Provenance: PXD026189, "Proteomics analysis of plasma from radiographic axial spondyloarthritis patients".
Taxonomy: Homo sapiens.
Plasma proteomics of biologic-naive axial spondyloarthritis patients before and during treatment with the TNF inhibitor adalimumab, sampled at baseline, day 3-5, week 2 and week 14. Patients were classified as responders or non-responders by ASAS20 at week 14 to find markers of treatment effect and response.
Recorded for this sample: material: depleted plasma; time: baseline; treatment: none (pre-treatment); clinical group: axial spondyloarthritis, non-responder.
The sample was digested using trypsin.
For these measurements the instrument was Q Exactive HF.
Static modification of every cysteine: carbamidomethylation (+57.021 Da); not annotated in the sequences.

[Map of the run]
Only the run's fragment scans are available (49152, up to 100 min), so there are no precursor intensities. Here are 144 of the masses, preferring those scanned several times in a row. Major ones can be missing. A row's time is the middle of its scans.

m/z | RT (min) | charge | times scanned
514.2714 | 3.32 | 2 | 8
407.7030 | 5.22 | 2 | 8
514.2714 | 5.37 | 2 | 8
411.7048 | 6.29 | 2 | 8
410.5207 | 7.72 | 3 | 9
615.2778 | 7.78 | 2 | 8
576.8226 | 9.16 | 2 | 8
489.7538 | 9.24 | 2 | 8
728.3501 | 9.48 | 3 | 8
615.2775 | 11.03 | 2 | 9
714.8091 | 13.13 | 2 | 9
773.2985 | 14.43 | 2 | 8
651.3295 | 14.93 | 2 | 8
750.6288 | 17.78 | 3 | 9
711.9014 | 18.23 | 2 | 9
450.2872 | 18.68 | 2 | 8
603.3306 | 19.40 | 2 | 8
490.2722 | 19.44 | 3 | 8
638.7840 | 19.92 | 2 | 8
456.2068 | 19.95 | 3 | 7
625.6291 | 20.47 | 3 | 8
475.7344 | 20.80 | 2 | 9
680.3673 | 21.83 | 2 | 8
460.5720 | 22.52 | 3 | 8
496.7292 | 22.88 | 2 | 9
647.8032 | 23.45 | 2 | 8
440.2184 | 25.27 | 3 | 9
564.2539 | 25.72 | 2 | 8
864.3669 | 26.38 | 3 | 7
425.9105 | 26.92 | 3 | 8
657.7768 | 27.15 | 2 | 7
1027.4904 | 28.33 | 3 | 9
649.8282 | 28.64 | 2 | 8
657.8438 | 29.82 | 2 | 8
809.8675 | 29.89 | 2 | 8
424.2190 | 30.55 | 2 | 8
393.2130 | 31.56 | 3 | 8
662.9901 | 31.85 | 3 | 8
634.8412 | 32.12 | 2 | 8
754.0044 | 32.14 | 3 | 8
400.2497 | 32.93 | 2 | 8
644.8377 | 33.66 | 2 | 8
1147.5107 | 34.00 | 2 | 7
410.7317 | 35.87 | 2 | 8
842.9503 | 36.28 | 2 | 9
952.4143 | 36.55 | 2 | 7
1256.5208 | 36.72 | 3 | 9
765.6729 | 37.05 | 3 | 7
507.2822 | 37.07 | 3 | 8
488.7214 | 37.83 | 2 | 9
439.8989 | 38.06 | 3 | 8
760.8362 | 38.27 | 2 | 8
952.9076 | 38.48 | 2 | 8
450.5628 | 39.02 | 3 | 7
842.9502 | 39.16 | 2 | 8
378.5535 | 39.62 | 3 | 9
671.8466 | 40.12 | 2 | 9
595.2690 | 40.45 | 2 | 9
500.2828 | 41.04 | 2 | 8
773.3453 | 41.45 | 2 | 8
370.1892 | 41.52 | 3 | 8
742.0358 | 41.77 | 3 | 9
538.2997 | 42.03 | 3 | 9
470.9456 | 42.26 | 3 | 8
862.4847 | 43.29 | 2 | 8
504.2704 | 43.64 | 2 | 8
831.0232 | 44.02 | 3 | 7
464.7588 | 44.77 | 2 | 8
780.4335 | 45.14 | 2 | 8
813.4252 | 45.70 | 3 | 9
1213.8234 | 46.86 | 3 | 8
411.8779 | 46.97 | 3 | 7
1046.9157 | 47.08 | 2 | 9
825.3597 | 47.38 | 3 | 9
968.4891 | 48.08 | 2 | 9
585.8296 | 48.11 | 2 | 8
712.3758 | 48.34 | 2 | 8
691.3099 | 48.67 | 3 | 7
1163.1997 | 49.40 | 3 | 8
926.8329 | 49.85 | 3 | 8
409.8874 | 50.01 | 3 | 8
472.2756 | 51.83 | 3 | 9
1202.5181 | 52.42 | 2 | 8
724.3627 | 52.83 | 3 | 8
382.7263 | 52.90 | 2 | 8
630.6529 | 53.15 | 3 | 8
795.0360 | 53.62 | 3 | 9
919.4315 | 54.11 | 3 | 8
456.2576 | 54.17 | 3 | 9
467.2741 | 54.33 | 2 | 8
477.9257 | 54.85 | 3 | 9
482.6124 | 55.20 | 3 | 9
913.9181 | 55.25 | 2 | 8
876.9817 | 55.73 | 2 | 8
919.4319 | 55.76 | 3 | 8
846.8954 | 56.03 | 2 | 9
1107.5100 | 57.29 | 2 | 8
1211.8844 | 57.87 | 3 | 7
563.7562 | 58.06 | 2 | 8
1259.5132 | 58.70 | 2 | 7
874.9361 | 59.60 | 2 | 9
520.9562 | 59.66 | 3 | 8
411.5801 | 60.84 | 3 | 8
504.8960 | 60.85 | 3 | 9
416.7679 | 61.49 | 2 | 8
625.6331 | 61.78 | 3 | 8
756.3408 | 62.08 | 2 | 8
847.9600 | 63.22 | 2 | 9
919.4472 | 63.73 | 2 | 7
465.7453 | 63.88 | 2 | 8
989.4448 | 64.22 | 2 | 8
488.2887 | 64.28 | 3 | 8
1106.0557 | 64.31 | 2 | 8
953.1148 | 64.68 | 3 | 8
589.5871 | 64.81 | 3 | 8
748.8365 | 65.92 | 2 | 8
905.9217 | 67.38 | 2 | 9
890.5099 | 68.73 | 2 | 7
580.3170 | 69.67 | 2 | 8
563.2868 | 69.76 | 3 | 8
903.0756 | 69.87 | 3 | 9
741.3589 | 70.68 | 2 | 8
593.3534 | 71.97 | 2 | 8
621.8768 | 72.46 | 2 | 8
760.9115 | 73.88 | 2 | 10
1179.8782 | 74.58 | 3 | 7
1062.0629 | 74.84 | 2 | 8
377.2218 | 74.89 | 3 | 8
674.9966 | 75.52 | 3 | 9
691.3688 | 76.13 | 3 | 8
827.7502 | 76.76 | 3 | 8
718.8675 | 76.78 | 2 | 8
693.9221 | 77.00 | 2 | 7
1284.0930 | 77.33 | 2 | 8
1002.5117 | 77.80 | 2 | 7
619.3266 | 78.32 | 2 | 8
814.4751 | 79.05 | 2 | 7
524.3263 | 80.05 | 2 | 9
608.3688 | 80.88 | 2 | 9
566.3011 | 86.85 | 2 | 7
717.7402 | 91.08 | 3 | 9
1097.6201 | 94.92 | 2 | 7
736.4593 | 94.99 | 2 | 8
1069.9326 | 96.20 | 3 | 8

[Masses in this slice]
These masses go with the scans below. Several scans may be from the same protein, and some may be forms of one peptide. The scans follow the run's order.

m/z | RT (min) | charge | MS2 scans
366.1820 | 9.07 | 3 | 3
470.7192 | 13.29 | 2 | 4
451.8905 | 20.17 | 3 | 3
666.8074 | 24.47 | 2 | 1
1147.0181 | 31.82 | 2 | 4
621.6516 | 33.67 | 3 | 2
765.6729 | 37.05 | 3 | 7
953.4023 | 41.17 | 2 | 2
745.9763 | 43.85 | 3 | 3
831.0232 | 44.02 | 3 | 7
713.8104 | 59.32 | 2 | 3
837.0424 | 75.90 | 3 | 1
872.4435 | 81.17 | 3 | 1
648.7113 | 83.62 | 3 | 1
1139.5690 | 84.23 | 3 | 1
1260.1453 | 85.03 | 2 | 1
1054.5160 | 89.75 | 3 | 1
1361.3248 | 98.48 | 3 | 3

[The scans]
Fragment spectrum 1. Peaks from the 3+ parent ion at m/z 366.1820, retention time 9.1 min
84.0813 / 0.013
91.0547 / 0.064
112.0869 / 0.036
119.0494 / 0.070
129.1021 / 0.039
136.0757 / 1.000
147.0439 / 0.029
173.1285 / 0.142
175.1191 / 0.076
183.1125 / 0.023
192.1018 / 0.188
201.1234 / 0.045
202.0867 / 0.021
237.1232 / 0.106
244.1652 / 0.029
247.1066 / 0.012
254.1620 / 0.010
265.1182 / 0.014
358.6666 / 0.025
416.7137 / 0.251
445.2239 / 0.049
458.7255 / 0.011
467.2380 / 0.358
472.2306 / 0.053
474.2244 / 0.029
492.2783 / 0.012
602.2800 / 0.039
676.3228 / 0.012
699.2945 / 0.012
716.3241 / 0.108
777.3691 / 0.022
Match: YTVNQCRR
Assignment confidence: high
Protein: Ceruloplasmin (CP, P00450)
Peak labels: 175.1191 y1 +R, 416.7137 y6²⁺, 467.2380 y7²⁺ +T, 265.1182 b2 +YT, 474.2244 y3-NH3, 602.2800 y4-NH3, 716.3241 y5-NH3, 358.6666 y5-NH3²⁺, 458.7255 y7-NH3²⁺, 247.1066 b2-H2O, 237.1232 a2, 173.1285 int(TV-CO), 183.1125 int(TV-H2O), 201.1234 int(TV), 112.0869 imm. R-NH3, 136.0757 imm. Y

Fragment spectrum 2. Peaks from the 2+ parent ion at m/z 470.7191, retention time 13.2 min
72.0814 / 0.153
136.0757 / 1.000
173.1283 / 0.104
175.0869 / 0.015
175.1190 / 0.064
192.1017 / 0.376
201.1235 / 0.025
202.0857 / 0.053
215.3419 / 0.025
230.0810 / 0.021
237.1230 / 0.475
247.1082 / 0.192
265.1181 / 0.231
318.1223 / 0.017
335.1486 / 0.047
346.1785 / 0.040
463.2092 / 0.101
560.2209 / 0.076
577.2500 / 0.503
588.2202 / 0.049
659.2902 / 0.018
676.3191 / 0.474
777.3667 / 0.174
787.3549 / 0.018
Match: YTVNQCR
Assignment confidence: very high
Protein: Ceruloplasmin (CP, P00450)
Peak labels: 175.1190 y1 +R, 335.1486 y2 +C, 463.2092 y3 +Q, 577.2500 y4 +N, 676.3191 y5 +V, 777.3667 y6 +T, 265.1181 b2 +YT, 318.1223 y2-NH3, 560.2209 y4-NH3, 659.2902 y5-NH3, 247.1082 b2-H2O, 346.1785 b3-H2O, 237.1230 a2, 173.1283 int(TV-CO), 201.1235 int(TV), 72.0814 imm. V, 136.0757 imm. Y

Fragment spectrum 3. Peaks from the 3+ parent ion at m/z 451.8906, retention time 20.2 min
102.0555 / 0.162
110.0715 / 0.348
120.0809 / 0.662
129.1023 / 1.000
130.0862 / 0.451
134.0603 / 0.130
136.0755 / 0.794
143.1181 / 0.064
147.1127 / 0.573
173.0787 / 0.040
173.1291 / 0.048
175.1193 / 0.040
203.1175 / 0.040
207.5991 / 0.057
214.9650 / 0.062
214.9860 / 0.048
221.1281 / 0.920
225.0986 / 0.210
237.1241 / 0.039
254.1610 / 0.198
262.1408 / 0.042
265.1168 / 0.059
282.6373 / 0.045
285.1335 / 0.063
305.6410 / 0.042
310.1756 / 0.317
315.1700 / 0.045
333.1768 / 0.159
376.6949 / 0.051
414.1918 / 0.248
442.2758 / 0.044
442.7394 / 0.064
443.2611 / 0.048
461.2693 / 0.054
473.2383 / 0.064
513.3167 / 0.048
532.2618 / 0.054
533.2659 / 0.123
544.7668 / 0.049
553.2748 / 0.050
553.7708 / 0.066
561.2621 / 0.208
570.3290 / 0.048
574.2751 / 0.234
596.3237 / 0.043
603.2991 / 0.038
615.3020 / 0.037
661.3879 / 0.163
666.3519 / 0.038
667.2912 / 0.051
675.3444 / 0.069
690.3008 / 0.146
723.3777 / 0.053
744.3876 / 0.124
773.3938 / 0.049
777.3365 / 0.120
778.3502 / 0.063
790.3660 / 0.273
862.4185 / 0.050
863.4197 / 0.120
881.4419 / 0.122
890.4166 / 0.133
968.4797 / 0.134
Match: TFHSHGITYYK
Assignment confidence: very high
Protein: Ceruloplasmin (CP, P00450)
Peak labels: 147.1127 y1 +K, 310.1756 y2 +Y, 473.2383 y3 +Y, 237.1241 y3²⁺, 744.3876 y6 +GIT, 968.4797 y8 +SH, 553.2748 y9²⁺ +H, 305.6410 b5²⁺, 667.2912 b6 +G, 881.4419 b8 +IT, 129.1023 y1-H2O, 130.0862 y1-NH3, 544.7668 y9-NH3²⁺, 863.4197 b8-H2O, 221.1281 a2, 225.0986 int(HS), 265.1168 int(TY), 285.1335 int(FH), 110.0715 imm. H, 120.0809 imm. F, 136.0755 imm. Y

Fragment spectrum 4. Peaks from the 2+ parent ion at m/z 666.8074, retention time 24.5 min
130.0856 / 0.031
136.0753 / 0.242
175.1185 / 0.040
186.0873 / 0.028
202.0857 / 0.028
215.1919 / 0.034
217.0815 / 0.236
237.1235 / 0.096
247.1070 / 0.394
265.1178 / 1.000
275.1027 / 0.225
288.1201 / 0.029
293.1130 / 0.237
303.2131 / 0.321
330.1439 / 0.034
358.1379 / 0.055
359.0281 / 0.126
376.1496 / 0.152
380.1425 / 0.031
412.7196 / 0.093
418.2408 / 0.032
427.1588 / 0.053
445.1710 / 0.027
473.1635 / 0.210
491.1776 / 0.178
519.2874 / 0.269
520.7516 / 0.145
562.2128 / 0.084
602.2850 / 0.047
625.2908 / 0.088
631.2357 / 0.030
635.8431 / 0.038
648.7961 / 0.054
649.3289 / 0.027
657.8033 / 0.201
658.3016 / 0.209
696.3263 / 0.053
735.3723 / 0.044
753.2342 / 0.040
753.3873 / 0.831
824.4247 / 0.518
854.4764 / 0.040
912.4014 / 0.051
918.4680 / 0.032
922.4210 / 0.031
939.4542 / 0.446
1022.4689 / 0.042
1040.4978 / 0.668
Match: EYTDASFTN[Deamidated]RK
Assignment confidence: very high
Protein: Ceruloplasmin (CP, P00450)
Peak labels: 303.2131 y2 +RK, 418.2408 y3 +N[Deamidated], 519.2874 y4 +T, 753.3873 y6 +SF, 824.4247 y7 +A, 412.7196 y7²⁺, 939.4542 y8 +D, 1040.4978 y9 +T, 520.7516 y9²⁺, 602.2850 y10²⁺ +Y, 293.1130 b2 +EY, 130.0856 y1-NH3, 649.3289 y5-NH3, 735.3723 y6-H2O, 922.4210 y8-NH3, 275.1027 b2-H2O, 376.1496 b3-H2O, 491.1776 b4-H2O, 562.2128 b5-H2O, 265.1178 a2, 657.8033 precursor-H2O²⁺, 217.0815 int(TD), 288.1201 int(TDA), 380.1425 int(YTD), 136.0753 imm. Y, 658.3016 precursor-H2O²⁺+i

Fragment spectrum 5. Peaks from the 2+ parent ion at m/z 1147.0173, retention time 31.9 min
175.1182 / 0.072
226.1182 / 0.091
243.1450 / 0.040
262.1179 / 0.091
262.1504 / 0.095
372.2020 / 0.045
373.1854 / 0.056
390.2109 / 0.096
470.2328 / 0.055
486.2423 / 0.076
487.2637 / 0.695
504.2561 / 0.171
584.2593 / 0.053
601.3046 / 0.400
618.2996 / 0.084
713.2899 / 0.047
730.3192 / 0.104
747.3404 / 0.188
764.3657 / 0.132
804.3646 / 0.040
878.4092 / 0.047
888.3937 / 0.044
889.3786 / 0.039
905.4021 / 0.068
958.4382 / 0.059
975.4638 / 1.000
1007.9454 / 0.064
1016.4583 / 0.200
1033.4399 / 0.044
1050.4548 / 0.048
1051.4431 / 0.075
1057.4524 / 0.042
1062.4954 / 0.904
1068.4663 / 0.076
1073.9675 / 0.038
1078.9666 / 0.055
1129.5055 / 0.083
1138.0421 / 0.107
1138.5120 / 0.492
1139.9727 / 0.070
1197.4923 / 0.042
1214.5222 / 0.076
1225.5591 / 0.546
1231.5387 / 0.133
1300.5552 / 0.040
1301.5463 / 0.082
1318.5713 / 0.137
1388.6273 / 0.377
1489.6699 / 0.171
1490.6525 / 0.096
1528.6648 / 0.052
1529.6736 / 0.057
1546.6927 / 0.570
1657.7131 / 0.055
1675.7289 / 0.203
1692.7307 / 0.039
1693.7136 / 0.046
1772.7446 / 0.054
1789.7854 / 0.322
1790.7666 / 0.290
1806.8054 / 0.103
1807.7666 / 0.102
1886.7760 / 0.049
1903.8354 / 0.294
Match: FNKNNEGTYYSPNYNPQSR
Assignment confidence: very high
Protein: Ceruloplasmin (CP, P00450)
Peak labels: 175.1182 y1 +R, 262.1504 y2 +S, 487.2637 y4 +PQ, 601.3046 y5 +N, 764.3657 y6 +Y, 878.4092 y7 +N, 975.4638 y8 +P, 1062.4954 y9 +S, 1225.5591 y10 +Y, 1388.6273 y11 +Y, 1489.6699 y12 +T, 1546.6927 y13 +G, 1675.7289 y14 +E, 1789.7854 y15 +N, 262.1179 b2 +FN, 390.2109 b3 +K, 504.2561 b4 +N, 618.2996 b5 +N, 747.3404 b6 +E, 804.3646 b7 +G, 905.4021 b8 +T, 1068.4663 b9 +Y, 1231.5387 b10 +Y, 1318.5713 b11 +S, 1529.6736 b13 +PN, 1692.7307 b14 +Y, 1903.8354 b16 +NP, 1016.4583 b17²⁺ +Q, 470.2328 y4-NH3, 958.4382 y8-NH3, 1528.6648 y13-H2O, 1657.7131 y14-H2O, 1772.7446 y15-NH3, 372.2020 b3-H2O, 373.1854 b3-NH3, 486.2423 b4-H2O, 730.3192 b6-NH3, 888.3937 b8-NH3, 1050.4548 b9-H2O, 1051.4431 b9-NH3, 1214.5222 b10-NH3, 1300.5552 b11-H2O, 1301.5463 b11-NH3, 1886.7760 b16-NH3, 1007.9454 b17-NH3²⁺, 1138.5120 precursor-NH3²⁺, 226.1182 int(PQ), 243.1450 int(NK)

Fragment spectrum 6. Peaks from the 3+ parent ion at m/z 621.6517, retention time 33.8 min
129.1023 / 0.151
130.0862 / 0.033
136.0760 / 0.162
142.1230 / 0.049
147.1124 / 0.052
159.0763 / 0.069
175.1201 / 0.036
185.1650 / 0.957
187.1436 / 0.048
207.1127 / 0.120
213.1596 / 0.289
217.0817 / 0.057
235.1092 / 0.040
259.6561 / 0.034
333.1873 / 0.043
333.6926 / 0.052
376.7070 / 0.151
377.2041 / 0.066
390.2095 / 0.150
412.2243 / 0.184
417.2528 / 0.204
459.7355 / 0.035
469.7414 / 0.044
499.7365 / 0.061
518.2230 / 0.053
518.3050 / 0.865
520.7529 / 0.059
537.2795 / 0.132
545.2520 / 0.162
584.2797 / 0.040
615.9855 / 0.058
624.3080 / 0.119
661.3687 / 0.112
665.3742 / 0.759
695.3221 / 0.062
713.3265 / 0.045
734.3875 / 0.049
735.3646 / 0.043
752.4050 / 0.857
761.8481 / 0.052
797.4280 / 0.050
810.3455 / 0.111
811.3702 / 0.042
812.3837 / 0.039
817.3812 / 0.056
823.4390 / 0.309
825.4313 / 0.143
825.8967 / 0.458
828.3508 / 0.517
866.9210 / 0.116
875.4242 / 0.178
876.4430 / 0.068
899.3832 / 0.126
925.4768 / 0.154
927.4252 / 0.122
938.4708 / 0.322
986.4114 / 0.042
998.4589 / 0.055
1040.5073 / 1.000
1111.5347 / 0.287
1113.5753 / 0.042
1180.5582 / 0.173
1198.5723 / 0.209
Match: LVYREYTDASFTNRK
Assignment confidence: very high
Protein: Ceruloplasmin (CP, P00450)
Peak labels: 147.1124 y1 +K, 417.2528 y3 +NR, 518.3050 y4 +T, 259.6561 y4²⁺, 665.3742 y5 +F, 333.1873 y5²⁺, 752.4050 y6 +S, 376.7070 y6²⁺, 823.4390 y7 +A, 412.2243 y7²⁺, 938.4708 y8 +D, 469.7414 y8²⁺, 825.8967 y13²⁺, 875.4242 y14²⁺ +V, 213.1596 b2 +LV, 661.3687 b5 +YRE, 925.4768 b7 +YT, 1040.5073 b8 +D, 520.7529 b8²⁺, 1111.5347 b9 +A, 1198.5723 b10 +S, 129.1023 y1-H2O, 130.0862 y1-NH3, 734.3875 y6-H2O, 817.3812 y13-NH3²⁺, 866.9210 y14-NH3²⁺, 1180.5582 b10-H2O, 185.1650 a2, 615.9855 precursor-NH3³⁺, 159.0763 int(AS), 207.1127 int(SF-CO), 217.0817 int(TD), 235.1092 int(SF), 136.0760 imm. Y

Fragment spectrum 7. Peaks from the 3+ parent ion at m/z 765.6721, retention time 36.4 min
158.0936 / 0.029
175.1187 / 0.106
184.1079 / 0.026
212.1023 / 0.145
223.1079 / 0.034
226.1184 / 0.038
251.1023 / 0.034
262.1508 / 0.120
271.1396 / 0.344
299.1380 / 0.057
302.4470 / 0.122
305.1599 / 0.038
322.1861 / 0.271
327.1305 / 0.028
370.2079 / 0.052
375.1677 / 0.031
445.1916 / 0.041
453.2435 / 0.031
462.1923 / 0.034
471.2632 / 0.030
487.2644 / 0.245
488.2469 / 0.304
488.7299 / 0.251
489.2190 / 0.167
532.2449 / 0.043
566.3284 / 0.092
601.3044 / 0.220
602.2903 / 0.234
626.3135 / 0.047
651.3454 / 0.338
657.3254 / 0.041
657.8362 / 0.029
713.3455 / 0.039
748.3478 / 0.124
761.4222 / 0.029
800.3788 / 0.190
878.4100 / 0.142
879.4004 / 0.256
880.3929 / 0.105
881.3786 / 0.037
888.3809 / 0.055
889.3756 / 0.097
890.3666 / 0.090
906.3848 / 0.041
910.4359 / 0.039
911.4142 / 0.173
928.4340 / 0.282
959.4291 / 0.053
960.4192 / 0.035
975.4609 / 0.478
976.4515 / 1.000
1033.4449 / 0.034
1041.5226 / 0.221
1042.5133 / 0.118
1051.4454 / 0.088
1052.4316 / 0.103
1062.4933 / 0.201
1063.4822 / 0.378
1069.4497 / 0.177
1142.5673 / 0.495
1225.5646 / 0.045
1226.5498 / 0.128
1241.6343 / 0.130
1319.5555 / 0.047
Match: FN[Deamidated]KNNEGTYYSPNYNPQ[Deamidated]SR
Assignment confidence: very low
Also possible: FNKNN[Deamidated]EGTYYSPNYNPQ[Deamidated]SR (very low); FNKN[Deamidated]NEGTYYSPNYNPQ[Deamidated]SR (very low); FN[Deamidated]KNNEGTYYSPNYN[Deamidated]PQSR (very low)
The fragments leave the site open.
Protein: Ceruloplasmin (CP, P00450), if the peptide is right
Peak labels, taking the likeliest candidate: 175.1187 y1 +R, 262.1508 y2 +S, 488.2469 y4 +PQ[Deamidated], 602.2903 y5 +N, 879.4004 y7 +NY, 976.4515 y8 +P, 488.7299 y8²⁺, 1063.4822 y9 +S, 532.2449 y9²⁺, 1226.5498 y10 +Y, 906.3848 b8, 1069.4497 b9 +Y, 1319.5555 b11 +YS, 158.0936 y1-NH3, 959.4291 y8-NH3, 888.3809 b8-H2O, 889.3756 b8-NH3, 445.1916 b8-NH3²⁺, 1051.4454 b9-H2O, 1052.4316 b9-NH3, 299.1380 int(SPN), 375.1677 int(PNY)

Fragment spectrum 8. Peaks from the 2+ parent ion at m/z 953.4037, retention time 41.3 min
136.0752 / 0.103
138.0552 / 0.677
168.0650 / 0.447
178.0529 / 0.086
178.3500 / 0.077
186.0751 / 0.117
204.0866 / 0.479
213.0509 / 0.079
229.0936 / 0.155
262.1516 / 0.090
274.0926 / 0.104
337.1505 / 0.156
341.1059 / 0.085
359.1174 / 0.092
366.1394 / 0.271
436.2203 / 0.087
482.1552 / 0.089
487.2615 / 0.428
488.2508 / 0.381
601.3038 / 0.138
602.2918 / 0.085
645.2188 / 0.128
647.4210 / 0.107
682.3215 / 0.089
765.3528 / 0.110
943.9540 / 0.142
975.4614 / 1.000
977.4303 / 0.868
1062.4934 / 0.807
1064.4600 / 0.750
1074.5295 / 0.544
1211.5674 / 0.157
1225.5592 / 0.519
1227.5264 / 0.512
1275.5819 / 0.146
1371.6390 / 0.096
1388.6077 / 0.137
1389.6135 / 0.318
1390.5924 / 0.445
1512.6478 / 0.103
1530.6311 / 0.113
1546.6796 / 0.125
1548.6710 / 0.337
Match: NNEGTYYSPN[Deamidated]YN[Deamidated]PQSR
Assignment confidence: moderate
Also possible: NNEGTYYSPN[Deamidated]YNPQ[Deamidated]SR (very low)
The fragments leave the site open.
Protein: Ceruloplasmin (CP, P00450)
Peak labels, taking the likeliest candidate: 262.1516 y2 +SR, 487.2615 y4 +PQ, 602.2918 y5 +N[Deamidated], 765.3528 y6 +Y, 977.4303 y8 +PN[Deamidated], 1064.4600 y9 +S, 1227.5264 y10 +Y, 1390.5924 y11 +Y, 1548.6710 y13 +GT, 229.0936 b2 +NN, 1530.6311 y13-H2O, 341.1059 b3-NH3, 136.0752 imm. Y

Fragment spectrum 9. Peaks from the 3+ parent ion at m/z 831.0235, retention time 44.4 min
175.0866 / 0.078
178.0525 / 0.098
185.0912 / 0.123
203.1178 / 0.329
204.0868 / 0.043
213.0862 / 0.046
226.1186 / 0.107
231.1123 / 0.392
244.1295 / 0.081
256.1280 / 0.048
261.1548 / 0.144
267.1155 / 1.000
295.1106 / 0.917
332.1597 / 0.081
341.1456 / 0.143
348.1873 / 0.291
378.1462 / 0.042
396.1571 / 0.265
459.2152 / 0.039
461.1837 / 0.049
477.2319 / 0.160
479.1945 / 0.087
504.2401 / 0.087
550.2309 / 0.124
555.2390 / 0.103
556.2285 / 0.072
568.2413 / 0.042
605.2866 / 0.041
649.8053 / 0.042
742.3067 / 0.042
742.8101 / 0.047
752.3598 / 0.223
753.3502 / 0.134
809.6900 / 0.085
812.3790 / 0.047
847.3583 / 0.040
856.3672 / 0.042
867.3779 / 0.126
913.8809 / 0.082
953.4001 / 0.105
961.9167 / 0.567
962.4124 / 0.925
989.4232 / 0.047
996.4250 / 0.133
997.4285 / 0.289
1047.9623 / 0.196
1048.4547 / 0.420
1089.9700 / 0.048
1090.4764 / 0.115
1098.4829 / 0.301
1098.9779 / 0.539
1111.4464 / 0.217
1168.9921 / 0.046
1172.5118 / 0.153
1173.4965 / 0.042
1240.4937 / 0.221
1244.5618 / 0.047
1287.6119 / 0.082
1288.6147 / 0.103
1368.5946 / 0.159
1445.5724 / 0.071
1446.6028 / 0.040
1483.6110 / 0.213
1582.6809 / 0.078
Match: M[Oxidation]FTTAPDQVDKEDEDFQESNK at M+1
Assignment confidence: low
Also possible: M[Oxidation]FTTAPDQ[Deamidated]VDKEDEDFQESNK (very low)
The extra dalton could be deamidation or an isotope peak.
Protein: Ceruloplasmin (CP, P00450)
Peak labels, taking the likeliest candidate: 261.1548 y2 +NK, 348.1873 y3 +S, 477.2319 y4 +E, 605.2866 y5 +Q, 752.3598 y6 +F, 867.3779 y7 +D, 996.4250 y8 +E, 1111.4464 y9 +D, 556.2285 y9²⁺, 1240.4937 y10 +E, 1368.5946 y11 +K, 1483.6110 y12 +D, 742.3067 y12²⁺, 1582.6809 y13 +V, 961.9167 y16²⁺ +PDQ, 997.4285 y17²⁺ +A, 1047.9623 y18²⁺ +T, 1098.4829 y19²⁺ +T, 295.1106 b2 +M[Oxidation]F, 396.1571 b3 +T, 568.2413 b5 +TA, 244.1295 y2-NH3, 459.2152 y4-H2O, 847.3583 y14-NH3²⁺, 953.4001 y16-NH3²⁺, 1089.9700 y19-NH3²⁺, 231.1123 b2-CH4SO, 332.1597 b3-CH4SO, 378.1462 b3-H2O, 479.1945 b4-H2O, 504.2401 b5-CH4SO, 550.2309 b5-H2O, 989.4232 b9-H2O, 267.1155 a2, 185.0912 int(PD-CO), 213.0862 int(PD), 341.1456 int(PDQ), 555.2390 int(PDQVD), 742.8101 y12²⁺+i, 962.4124 y16²⁺+i, 1048.4547 y18²⁺+i, 1090.4764 y19-NH3²⁺+i, 1098.9779 y19²⁺+i

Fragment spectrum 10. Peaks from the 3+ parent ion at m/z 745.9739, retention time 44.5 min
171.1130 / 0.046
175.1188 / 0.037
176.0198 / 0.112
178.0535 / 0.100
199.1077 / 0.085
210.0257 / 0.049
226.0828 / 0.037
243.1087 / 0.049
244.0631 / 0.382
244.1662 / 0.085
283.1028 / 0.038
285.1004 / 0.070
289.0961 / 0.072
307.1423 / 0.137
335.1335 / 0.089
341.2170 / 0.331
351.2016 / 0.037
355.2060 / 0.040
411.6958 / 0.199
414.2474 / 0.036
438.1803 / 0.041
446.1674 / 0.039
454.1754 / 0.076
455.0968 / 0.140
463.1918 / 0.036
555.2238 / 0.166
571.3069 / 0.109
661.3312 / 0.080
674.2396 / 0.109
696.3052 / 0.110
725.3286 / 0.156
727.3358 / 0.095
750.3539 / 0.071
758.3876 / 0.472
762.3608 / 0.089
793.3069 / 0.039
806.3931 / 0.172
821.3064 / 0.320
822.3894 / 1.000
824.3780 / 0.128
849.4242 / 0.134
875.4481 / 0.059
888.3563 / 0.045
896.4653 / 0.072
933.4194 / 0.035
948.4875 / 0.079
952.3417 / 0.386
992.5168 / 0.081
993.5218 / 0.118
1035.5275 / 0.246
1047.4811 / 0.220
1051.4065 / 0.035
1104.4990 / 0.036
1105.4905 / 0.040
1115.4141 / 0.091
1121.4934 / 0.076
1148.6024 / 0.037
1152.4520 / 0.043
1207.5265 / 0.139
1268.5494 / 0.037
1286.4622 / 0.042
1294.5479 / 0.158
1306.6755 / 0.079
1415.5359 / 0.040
Match: M[Oxidation]HSMNGFMYGNQPGLTM[Oxidation]CK
Assignment confidence: high
Protein: Ceruloplasmin (CP, P00450)
Peak labels: 307.1423 y2 +CK, 454.1754 y3 +M[Oxidation], 555.2238 y4 +T, 725.3286 y6 +GL, 822.3894 y7 +P, 411.6958 y7²⁺, 1121.4934 y10 +GNQ, 285.1004 b2 +M[Oxidation]H, 674.2396 b6, 821.3064 b7 +F, 952.3417 b8 +M, 1115.4141 b9 +Y, 1286.4622 b11 +GN, 661.3312 y6-CH4SO, 758.3876 y7-CH4SO, 933.4194 y8-NH3, 1104.4990 y10-NH3, 1051.4065 b9-CH4SO, 793.3069 a7, 335.1335 int(YGN), 463.1918 int(YGNQ)
Probable second peptide in the scan: TPSCGDICNFPPK/2 at m/z 746.83, with 199.1077 b2, 244.1662 y2, 341.2170 y3, 446.1674 b4, 762.3608 y6, 1207.5265 y10, 1294.5479 y11

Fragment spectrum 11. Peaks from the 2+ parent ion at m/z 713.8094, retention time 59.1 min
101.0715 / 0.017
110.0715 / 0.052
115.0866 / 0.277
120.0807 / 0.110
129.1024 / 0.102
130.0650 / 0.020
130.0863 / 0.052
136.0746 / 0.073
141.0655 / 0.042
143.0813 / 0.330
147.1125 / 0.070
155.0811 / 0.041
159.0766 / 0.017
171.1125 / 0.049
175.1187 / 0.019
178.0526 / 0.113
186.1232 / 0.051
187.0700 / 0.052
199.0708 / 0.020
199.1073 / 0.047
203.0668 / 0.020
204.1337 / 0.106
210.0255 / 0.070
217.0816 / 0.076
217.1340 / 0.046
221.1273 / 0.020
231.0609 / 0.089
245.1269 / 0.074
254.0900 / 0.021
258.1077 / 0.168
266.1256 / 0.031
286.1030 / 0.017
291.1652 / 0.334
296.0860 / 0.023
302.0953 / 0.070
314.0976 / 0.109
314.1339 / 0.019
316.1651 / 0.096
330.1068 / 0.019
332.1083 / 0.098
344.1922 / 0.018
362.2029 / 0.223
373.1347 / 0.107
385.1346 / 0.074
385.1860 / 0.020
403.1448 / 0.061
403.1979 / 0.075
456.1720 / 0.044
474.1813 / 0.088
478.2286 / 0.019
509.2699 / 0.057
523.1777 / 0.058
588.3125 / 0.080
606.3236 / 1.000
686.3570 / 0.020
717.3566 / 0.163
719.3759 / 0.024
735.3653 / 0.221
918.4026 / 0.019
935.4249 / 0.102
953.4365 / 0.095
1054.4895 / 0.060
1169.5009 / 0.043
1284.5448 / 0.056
Match: AADDTW[Dioxidation]EPFASGK
Assignment confidence: high
Protein: Transthyretin (TTR, P02766)
Peak labels: 147.1125 y1 +K, 204.1337 y2 +G, 291.1652 y3 +S, 362.2029 y4 +A, 509.2699 y5 +F, 606.3236 y6 +P, 735.3653 y7 +E, 953.4365 y8 +W[Dioxidation], 1054.4895 y9 +T, 1169.5009 y10 +D, 1284.5448 y11 +D, 143.0813 b2 +AA, 258.1077 b3 +D, 373.1347 b4 +D, 474.1813 b5 +T, 129.1024 y1-H2O, 130.0863 y1-NH3, 186.1232 y2-H2O, 344.1922 y4-H2O, 588.3125 y6-H2O, 717.3566 y7-H2O, 935.4249 y8-H2O, 456.1720 b5-H2O, 115.0866 a2, 141.0655 int(AS-H2O), 159.0766 int(AS), 187.0700 int(AD), 199.0708 int(DT-H2O), 203.0668 int(DD-CO), 217.0816 int(DT), 217.1340 int(PF-CO), 231.0609 int(DD), 245.1269 int(PF), 302.0953 int(ADD), 314.0976 int(DDT-H2O), 316.1651 int(PFA), 332.1083 int(DDT), 403.1448 int(ADDT), 403.1979 int(PFAS), 120.0807 imm. F

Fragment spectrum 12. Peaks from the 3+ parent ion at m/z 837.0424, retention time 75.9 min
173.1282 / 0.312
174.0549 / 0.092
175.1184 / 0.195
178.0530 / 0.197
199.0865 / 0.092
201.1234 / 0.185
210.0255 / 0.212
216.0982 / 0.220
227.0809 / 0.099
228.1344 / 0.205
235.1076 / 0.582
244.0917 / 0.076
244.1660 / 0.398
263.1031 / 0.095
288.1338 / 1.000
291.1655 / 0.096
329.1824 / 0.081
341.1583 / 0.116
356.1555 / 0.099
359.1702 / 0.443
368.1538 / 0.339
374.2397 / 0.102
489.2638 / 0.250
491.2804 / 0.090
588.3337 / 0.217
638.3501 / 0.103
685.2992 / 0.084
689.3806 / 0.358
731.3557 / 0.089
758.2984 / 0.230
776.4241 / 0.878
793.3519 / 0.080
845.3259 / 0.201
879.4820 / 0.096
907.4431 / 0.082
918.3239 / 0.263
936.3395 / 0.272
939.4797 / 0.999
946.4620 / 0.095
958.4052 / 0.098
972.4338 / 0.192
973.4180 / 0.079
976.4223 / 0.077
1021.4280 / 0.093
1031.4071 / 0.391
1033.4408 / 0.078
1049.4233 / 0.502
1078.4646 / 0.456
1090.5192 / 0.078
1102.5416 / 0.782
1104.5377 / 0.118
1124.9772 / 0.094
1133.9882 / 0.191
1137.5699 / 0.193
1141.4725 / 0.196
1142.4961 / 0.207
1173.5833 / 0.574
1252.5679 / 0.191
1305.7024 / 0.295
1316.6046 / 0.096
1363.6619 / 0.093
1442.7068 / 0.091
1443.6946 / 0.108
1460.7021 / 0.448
Match: SGAGTEDSACIPW[Trp->Kynurenin]AYYSTVDQVK
Assignment confidence: high
Protein: Ceruloplasmin (CP, P00450)
Peak labels: 374.2397 y3 +QVK, 489.2638 y4 +D, 588.3337 y5 +V, 689.3806 y6 +T, 776.4241 y7 +S, 939.4797 y8 +Y, 1102.5416 y9 +Y, 1173.5833 y10 +A, 1363.6619 y11 +W[Trp->Kynurenin], 1460.7021 y12 +P, 946.4620 y16²⁺, 216.0982 b3 +SGA, 936.3395 b10, 1049.4233 b11 +I, 1442.7068 y12-H2O, 1443.6946 y12-NH3, 356.1555 b5-H2O, 758.2984 b9-H2O, 918.3239 b10-H2O, 1031.4071 b11-H2O, 1021.4280 a11, 173.1282 int(TV-CO), 201.1234 int(TV), 228.1344 int(QV), 235.1076 int(AY), 244.0917 int(DQ), 288.1338 int(PW[Trp->Kynurenin]), 359.1702 int(PW[Trp->Kynurenin]A), 685.2992 int(PW[Trp->Kynurenin]AYY)

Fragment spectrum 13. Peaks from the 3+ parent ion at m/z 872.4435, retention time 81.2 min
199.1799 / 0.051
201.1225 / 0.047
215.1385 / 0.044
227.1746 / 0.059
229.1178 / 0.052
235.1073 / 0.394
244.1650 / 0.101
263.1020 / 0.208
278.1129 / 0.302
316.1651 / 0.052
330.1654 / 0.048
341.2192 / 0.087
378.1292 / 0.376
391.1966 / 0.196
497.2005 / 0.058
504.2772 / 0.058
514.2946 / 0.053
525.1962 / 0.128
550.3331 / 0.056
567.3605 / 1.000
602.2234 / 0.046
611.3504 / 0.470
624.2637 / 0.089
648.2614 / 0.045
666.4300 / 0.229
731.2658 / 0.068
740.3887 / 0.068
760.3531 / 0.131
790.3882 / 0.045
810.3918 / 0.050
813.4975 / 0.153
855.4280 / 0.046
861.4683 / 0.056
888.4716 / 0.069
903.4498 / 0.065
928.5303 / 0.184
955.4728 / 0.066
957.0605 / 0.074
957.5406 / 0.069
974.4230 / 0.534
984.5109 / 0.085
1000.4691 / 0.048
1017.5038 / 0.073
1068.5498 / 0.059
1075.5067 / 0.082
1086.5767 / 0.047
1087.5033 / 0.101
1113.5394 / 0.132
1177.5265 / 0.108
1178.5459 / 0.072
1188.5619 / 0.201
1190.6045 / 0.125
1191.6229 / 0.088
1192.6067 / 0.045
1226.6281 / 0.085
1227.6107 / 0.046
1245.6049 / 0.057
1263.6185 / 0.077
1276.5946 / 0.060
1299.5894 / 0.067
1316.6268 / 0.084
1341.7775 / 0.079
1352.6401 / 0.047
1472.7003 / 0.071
Match: LQGVEETNIELLVCNYEPPGNVK
Assignment confidence: high
Protein: Peptidase inhibitor 16 (PI16, Q6UXB8)
Peak labels: 514.2946 y5, 611.3504 y6 +P, 740.3887 y7 +E, 903.4498 y8 +Y, 1017.5038 y9 +N, 1177.5265 y10 +C, 1276.5946 y11 +V, 984.5109 b9, 1113.5394 b10 +E, 1226.6281 b11 +L, 1000.4691 y9-NH3

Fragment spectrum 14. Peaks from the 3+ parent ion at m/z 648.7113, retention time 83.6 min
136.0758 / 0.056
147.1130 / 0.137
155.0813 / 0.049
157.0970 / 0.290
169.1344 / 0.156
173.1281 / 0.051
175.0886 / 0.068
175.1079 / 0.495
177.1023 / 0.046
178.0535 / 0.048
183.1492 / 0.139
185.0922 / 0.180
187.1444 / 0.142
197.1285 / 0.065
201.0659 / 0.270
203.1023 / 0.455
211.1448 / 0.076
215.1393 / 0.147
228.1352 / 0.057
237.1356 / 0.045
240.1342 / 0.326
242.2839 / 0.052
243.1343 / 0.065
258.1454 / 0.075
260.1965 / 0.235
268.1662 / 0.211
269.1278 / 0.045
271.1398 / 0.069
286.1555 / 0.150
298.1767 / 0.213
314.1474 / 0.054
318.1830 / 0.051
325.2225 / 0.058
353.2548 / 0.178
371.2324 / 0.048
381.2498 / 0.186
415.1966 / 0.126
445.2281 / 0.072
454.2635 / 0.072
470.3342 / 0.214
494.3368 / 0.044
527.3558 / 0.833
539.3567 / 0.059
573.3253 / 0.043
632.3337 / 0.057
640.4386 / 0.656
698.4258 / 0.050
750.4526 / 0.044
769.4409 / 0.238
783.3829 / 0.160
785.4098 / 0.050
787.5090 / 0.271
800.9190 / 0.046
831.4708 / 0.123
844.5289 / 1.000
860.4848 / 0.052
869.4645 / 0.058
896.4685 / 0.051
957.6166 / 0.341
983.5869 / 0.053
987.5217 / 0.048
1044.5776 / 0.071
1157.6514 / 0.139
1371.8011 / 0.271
Match: TTIEKPVW[Dioxidation]LGFLGPIIK
Assignment confidence: high
Protein: Ceruloplasmin (CP, P00450)
Peak labels: 147.1130 y1 +K, 260.1965 y2 +I, 187.1444 y3²⁺ +I, 470.3342 y4 +P, 527.3558 y5 +G, 640.4386 y6 +L, 787.5090 y7 +F, 844.5289 y8 +G, 957.6166 y9 +L, 1371.8011 y12 +PVW[Dioxidation], 750.4526 y13²⁺ +K, 203.1023 b2 +TT, 445.2281 b4 +IE, 573.3253 b5 +K, 769.4409 b7 +PV, 987.5217 b8 +W[Dioxidation], 185.0922 b2-H2O, 298.1767 b3-H2O, 175.1079 a2, 155.0813 int(GP), 169.1344 int(PV-CO), 183.1492 int(PI-CO), 197.1285 int(PV), 211.1448 int(PI), 215.1393 int(TI), 240.1342 int(EK-H2O), 243.1343 int(IE), 258.1454 int(EK), 268.1662 int(LGP), 318.1830 int(LGF), 325.2225 int(KPV), 381.2498 int(LGPI), 415.1966 int(PVW[Dioxidation]), 454.2635 int(EKPV)

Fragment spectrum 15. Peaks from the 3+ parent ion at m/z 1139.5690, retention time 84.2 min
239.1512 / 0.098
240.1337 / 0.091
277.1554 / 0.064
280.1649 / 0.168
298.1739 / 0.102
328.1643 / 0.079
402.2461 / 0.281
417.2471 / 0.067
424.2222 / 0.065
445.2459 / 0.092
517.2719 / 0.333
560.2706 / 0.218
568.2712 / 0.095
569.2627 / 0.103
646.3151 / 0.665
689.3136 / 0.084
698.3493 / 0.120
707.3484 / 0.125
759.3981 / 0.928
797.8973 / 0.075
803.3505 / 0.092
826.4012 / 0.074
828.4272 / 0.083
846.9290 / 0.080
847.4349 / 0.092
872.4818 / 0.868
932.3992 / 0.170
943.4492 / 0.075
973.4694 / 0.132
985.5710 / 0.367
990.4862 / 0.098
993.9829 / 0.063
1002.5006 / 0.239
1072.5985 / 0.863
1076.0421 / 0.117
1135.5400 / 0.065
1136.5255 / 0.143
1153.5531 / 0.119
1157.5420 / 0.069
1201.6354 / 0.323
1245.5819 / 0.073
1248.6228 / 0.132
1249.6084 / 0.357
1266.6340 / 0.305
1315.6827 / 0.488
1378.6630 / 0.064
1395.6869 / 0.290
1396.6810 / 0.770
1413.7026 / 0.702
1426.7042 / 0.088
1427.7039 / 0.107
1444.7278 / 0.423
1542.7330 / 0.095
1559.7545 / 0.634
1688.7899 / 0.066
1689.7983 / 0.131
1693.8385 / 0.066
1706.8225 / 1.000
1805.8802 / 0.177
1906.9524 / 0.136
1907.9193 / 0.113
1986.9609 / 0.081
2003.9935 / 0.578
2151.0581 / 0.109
Match: QKDVDKEFYLFPTVFDENESLLLEDNIR
Assignment confidence: very high
Protein: Ceruloplasmin (CP, P00450)
Peak labels: 402.2461 y3 +NIR, 517.2719 y4 +D, 646.3151 y5 +E, 759.3981 y6 +L, 872.4818 y7 +L, 985.5710 y8 +L, 1072.5985 y9 +S, 1201.6354 y10 +E, 1315.6827 y11 +N, 1444.7278 y12 +E, 1559.7545 y13 +D, 1706.8225 y14 +F, 1805.8802 y15 +V, 1906.9524 y16 +T, 2003.9935 y17 +P, 1002.5006 y17²⁺, 2151.0581 y18 +F, 1076.0421 y18²⁺, 990.4862 b8, 1153.5531 b9 +Y, 1266.6340 b10 +L, 1413.7026 b11 +F, 707.3484 b11²⁺, 1426.7042 y12-H2O, 1427.7039 y12-NH3, 1542.7330 y13-NH3, 1689.7983 y14-NH3, 1986.9609 y17-NH3, 993.9829 y17-NH3²⁺, 239.1512 b2-H2O, 240.1337 b2-NH3, 568.2712 b5-H2O, 826.4012 b7-NH3, 973.4694 b8-NH3, 1135.5400 b9-H2O, 1136.5255 b9-NH3, 1248.6228 b10-H2O, 1249.6084 b10-NH3, 1395.6869 b11-H2O, 1396.6810 b11-NH3, 698.3493 b11-H2O²⁺, 797.8973 b13-NH3²⁺, 1693.8385 b14-NH3, 846.9290 b14-H2O²⁺, 277.1554 int(YL), 280.1649 int(PTV-H2O), 298.1739 int(PTV), 424.2222 int(FYL), 445.2459 int(FPTV), 560.2706 int(PTVFD), 689.3136 int(PTVFDE), 847.4349 b14-H2O²⁺+i

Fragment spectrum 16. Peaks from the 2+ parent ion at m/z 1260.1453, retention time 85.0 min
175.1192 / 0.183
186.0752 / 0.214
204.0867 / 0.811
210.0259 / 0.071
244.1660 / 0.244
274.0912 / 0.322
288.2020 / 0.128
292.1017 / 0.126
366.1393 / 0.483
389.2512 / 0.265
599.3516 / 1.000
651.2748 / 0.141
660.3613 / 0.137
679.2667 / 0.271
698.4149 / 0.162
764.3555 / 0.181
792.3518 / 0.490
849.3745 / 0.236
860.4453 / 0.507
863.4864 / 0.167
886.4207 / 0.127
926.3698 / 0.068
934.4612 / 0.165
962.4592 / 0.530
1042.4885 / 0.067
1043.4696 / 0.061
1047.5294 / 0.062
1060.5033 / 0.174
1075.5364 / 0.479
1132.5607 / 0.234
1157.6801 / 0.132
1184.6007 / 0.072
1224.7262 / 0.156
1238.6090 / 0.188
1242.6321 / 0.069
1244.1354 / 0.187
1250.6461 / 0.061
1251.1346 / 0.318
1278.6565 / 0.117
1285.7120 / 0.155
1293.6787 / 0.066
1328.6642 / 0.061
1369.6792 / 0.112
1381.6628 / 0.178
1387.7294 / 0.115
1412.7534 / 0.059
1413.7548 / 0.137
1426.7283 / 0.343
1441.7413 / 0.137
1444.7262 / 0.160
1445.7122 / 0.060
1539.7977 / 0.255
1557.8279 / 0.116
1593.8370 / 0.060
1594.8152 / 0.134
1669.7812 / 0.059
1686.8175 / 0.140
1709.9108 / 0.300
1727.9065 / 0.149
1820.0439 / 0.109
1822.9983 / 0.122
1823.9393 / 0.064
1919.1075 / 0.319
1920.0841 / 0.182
Match: GPEEEHLGILGPVIW[Dioxidation]AEVGDTIR
Assignment confidence: high
Protein: Ceruloplasmin (CP, P00450)
Peak labels: 175.1192 y1 +R, 288.2020 y2 +I, 389.2512 y3 +T, 660.3613 y6 +VGD, 860.4453 y8 +AE, 1387.7294 y12, 1444.7262 y13 +G, 1557.8279 y14 +L, 1727.9065 y16 +GI, 679.2667 b6, 792.3518 b7 +L, 849.3745 b8 +G, 962.4592 b9 +I, 1075.5364 b10 +L, 1132.5607 b11 +G, 1328.6642 b13 +PV, 1441.7413 b14 +I, 1060.5033 y9-H2O, 1426.7283 y13-H2O, 1539.7977 y14-H2O, 1709.9108 y16-H2O, 1822.9983 y17-H2O, 651.2748 a6, 764.3555 a7, 934.4612 a9, 1251.1346 precursor-H2O²⁺

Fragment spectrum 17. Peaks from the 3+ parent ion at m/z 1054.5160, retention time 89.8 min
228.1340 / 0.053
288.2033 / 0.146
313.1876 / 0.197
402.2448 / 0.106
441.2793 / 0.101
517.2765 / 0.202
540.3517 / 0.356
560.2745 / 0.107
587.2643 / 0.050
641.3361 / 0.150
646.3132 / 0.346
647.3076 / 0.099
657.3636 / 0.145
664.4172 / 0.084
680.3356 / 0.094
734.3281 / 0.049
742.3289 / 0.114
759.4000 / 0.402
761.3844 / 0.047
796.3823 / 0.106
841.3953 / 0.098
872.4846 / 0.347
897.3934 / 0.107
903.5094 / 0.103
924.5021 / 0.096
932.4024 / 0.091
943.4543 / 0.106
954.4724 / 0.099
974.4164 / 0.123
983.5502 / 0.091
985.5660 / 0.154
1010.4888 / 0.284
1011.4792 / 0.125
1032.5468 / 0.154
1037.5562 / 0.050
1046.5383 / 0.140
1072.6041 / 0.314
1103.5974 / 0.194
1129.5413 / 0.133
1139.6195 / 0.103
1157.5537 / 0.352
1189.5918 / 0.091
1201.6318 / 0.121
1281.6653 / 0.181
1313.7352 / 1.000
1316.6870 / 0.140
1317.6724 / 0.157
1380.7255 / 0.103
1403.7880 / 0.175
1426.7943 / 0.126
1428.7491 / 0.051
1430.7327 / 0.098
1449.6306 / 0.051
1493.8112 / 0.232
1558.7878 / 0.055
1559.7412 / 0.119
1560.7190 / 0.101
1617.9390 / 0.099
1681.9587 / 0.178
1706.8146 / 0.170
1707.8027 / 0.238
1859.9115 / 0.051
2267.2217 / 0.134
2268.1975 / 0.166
Compared with scan 15, this peptide measures about 255.16 Da lighter. Shared peaks include scan 15's y3, y4, y5, y6, y7, y8, y9 and y10.
Match: DVDKEFYLFPTVFDEN[Deamidated]ESLLLEDNIR
Assignment confidence: moderate
Also possible: DVDKEFYLFPTVFDENESLLLEDNIR at M+1 (very low)
The extra dalton could be deamidation or an isotope peak.
Protein: Ceruloplasmin (CP, P00450)
Peak labels, taking the likeliest candidate: 288.2033 y2 +IR, 402.2448 y3 +N, 517.2765 y4 +D, 646.3132 y5 +E, 759.4000 y6 +L, 872.4846 y7 +L, 985.5660 y8 +L, 1072.6041 y9 +S, 1201.6318 y10 +E, 1316.6870 y11 +N[Deamidated], 1560.7190 y13 +DE, 1707.8027 y14 +F, 954.4724 y16²⁺ +TV, 587.2643 b5, 734.3281 b6 +F, 897.3934 b7 +Y, 1010.4888 b8 +L, 1157.5537 b9 +F, 560.2745 int(PTVFD)

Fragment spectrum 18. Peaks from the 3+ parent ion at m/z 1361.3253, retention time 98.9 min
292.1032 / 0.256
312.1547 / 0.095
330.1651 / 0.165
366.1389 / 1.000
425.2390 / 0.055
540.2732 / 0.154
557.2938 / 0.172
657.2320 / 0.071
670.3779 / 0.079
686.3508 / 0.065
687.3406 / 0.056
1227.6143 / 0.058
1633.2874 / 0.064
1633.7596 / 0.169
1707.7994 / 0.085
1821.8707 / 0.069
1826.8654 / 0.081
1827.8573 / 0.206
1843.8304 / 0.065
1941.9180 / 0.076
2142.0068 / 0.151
Match: IDTINLFPATLFDAYM[Oxidation]VAQNPGEWMLSCQ[Deamidated]NLNHLK
Assignment confidence: very low
Also possible: IDTINLFPATLFDAYM[Oxidation]VAQNPGEWMLSCQN[Deamidated]LNHLK (very low); IDTINLFPATLFDAYM[Oxidation]VAQNPGEWMLSCQNLN[Deamidated]HLK (very low)
The fragments leave the site open.
Protein: Ceruloplasmin (CP, P00450), if the peptide is right
Peak labels, taking the likeliest candidate: 1227.6143 y10, 1827.8573 y15, 1941.9180 y16 +N, 330.1651 b3 +IDT, 557.2938 b5 +IN, 670.3779 b6 +L, 312.1547 b3-H2O, 425.2390 b4-H2O, 540.2732 b5-NH3

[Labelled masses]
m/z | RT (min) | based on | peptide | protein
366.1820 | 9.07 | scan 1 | YTVNQCRR | CP
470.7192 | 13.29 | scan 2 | YTVNQCR | CP
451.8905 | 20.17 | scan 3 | TFHSHGITYYK | CP
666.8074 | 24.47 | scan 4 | EYTDASFTN[Deamidated]RK | CP
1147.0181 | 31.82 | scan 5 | FNKNNEGTYYSPNYNPQSR | CP
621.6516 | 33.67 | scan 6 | LVYREYTDASFTNRK | CP
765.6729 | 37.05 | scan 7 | FN[Deamidated]KNNEGTYYSPNYNPQ[Deamidated]SR (only a guess) | CP, if the peptide is right
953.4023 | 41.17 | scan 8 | NNEGTYYSPN[Deamidated]YN[Deamidated]PQSR (site uncertain) | CP
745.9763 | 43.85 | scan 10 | M[Oxidation]HSMNGFMYGNQPGLTM[Oxidation]CK | CP
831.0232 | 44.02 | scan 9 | M[Oxidation]FTTAPDQVDKEDEDFQESNK at M+1 (uncertain) | CP
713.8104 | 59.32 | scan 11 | AADDTW[Dioxidation]EPFASGK | TTR
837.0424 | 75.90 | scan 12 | SGAGTEDSACIPW[Trp->Kynurenin]AYYSTVDQVK | CP
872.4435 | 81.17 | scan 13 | LQGVEETNIELLVCNYEPPGNVK | PI16
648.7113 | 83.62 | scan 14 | TTIEKPVW[Dioxidation]LGFLGPIIK | CP
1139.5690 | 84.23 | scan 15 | QKDVDKEFYLFPTVFDENESLLLEDNIR | CP
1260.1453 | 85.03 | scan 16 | GPEEEHLGILGPVIW[Dioxidation]AEVGDTIR | CP
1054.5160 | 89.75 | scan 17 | DVDKEFYLFPTVFDEN[Deamidated]ESLLLEDNIR (uncertain) | CP
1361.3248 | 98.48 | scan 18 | IDTINLFPATLFDAYM[Oxidation]VAQNPGEWMLSCQ[Deamidated]NLNHLK (only a guess) | CP, if the peptide is right

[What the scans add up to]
- Scans 1, 2, 3, 4, 5, 6, 8, 9, 10, 12, 14, 15, 16 and 17: 14 peptides of Ceruloplasmin (CP, P00450). These scans cover residues 82-98, 118-128, 423-437, 440-462, 482-500, 571-638, 713-720 and 865-887 of its 1065 residues. Scans 7 and 18 may belong here too.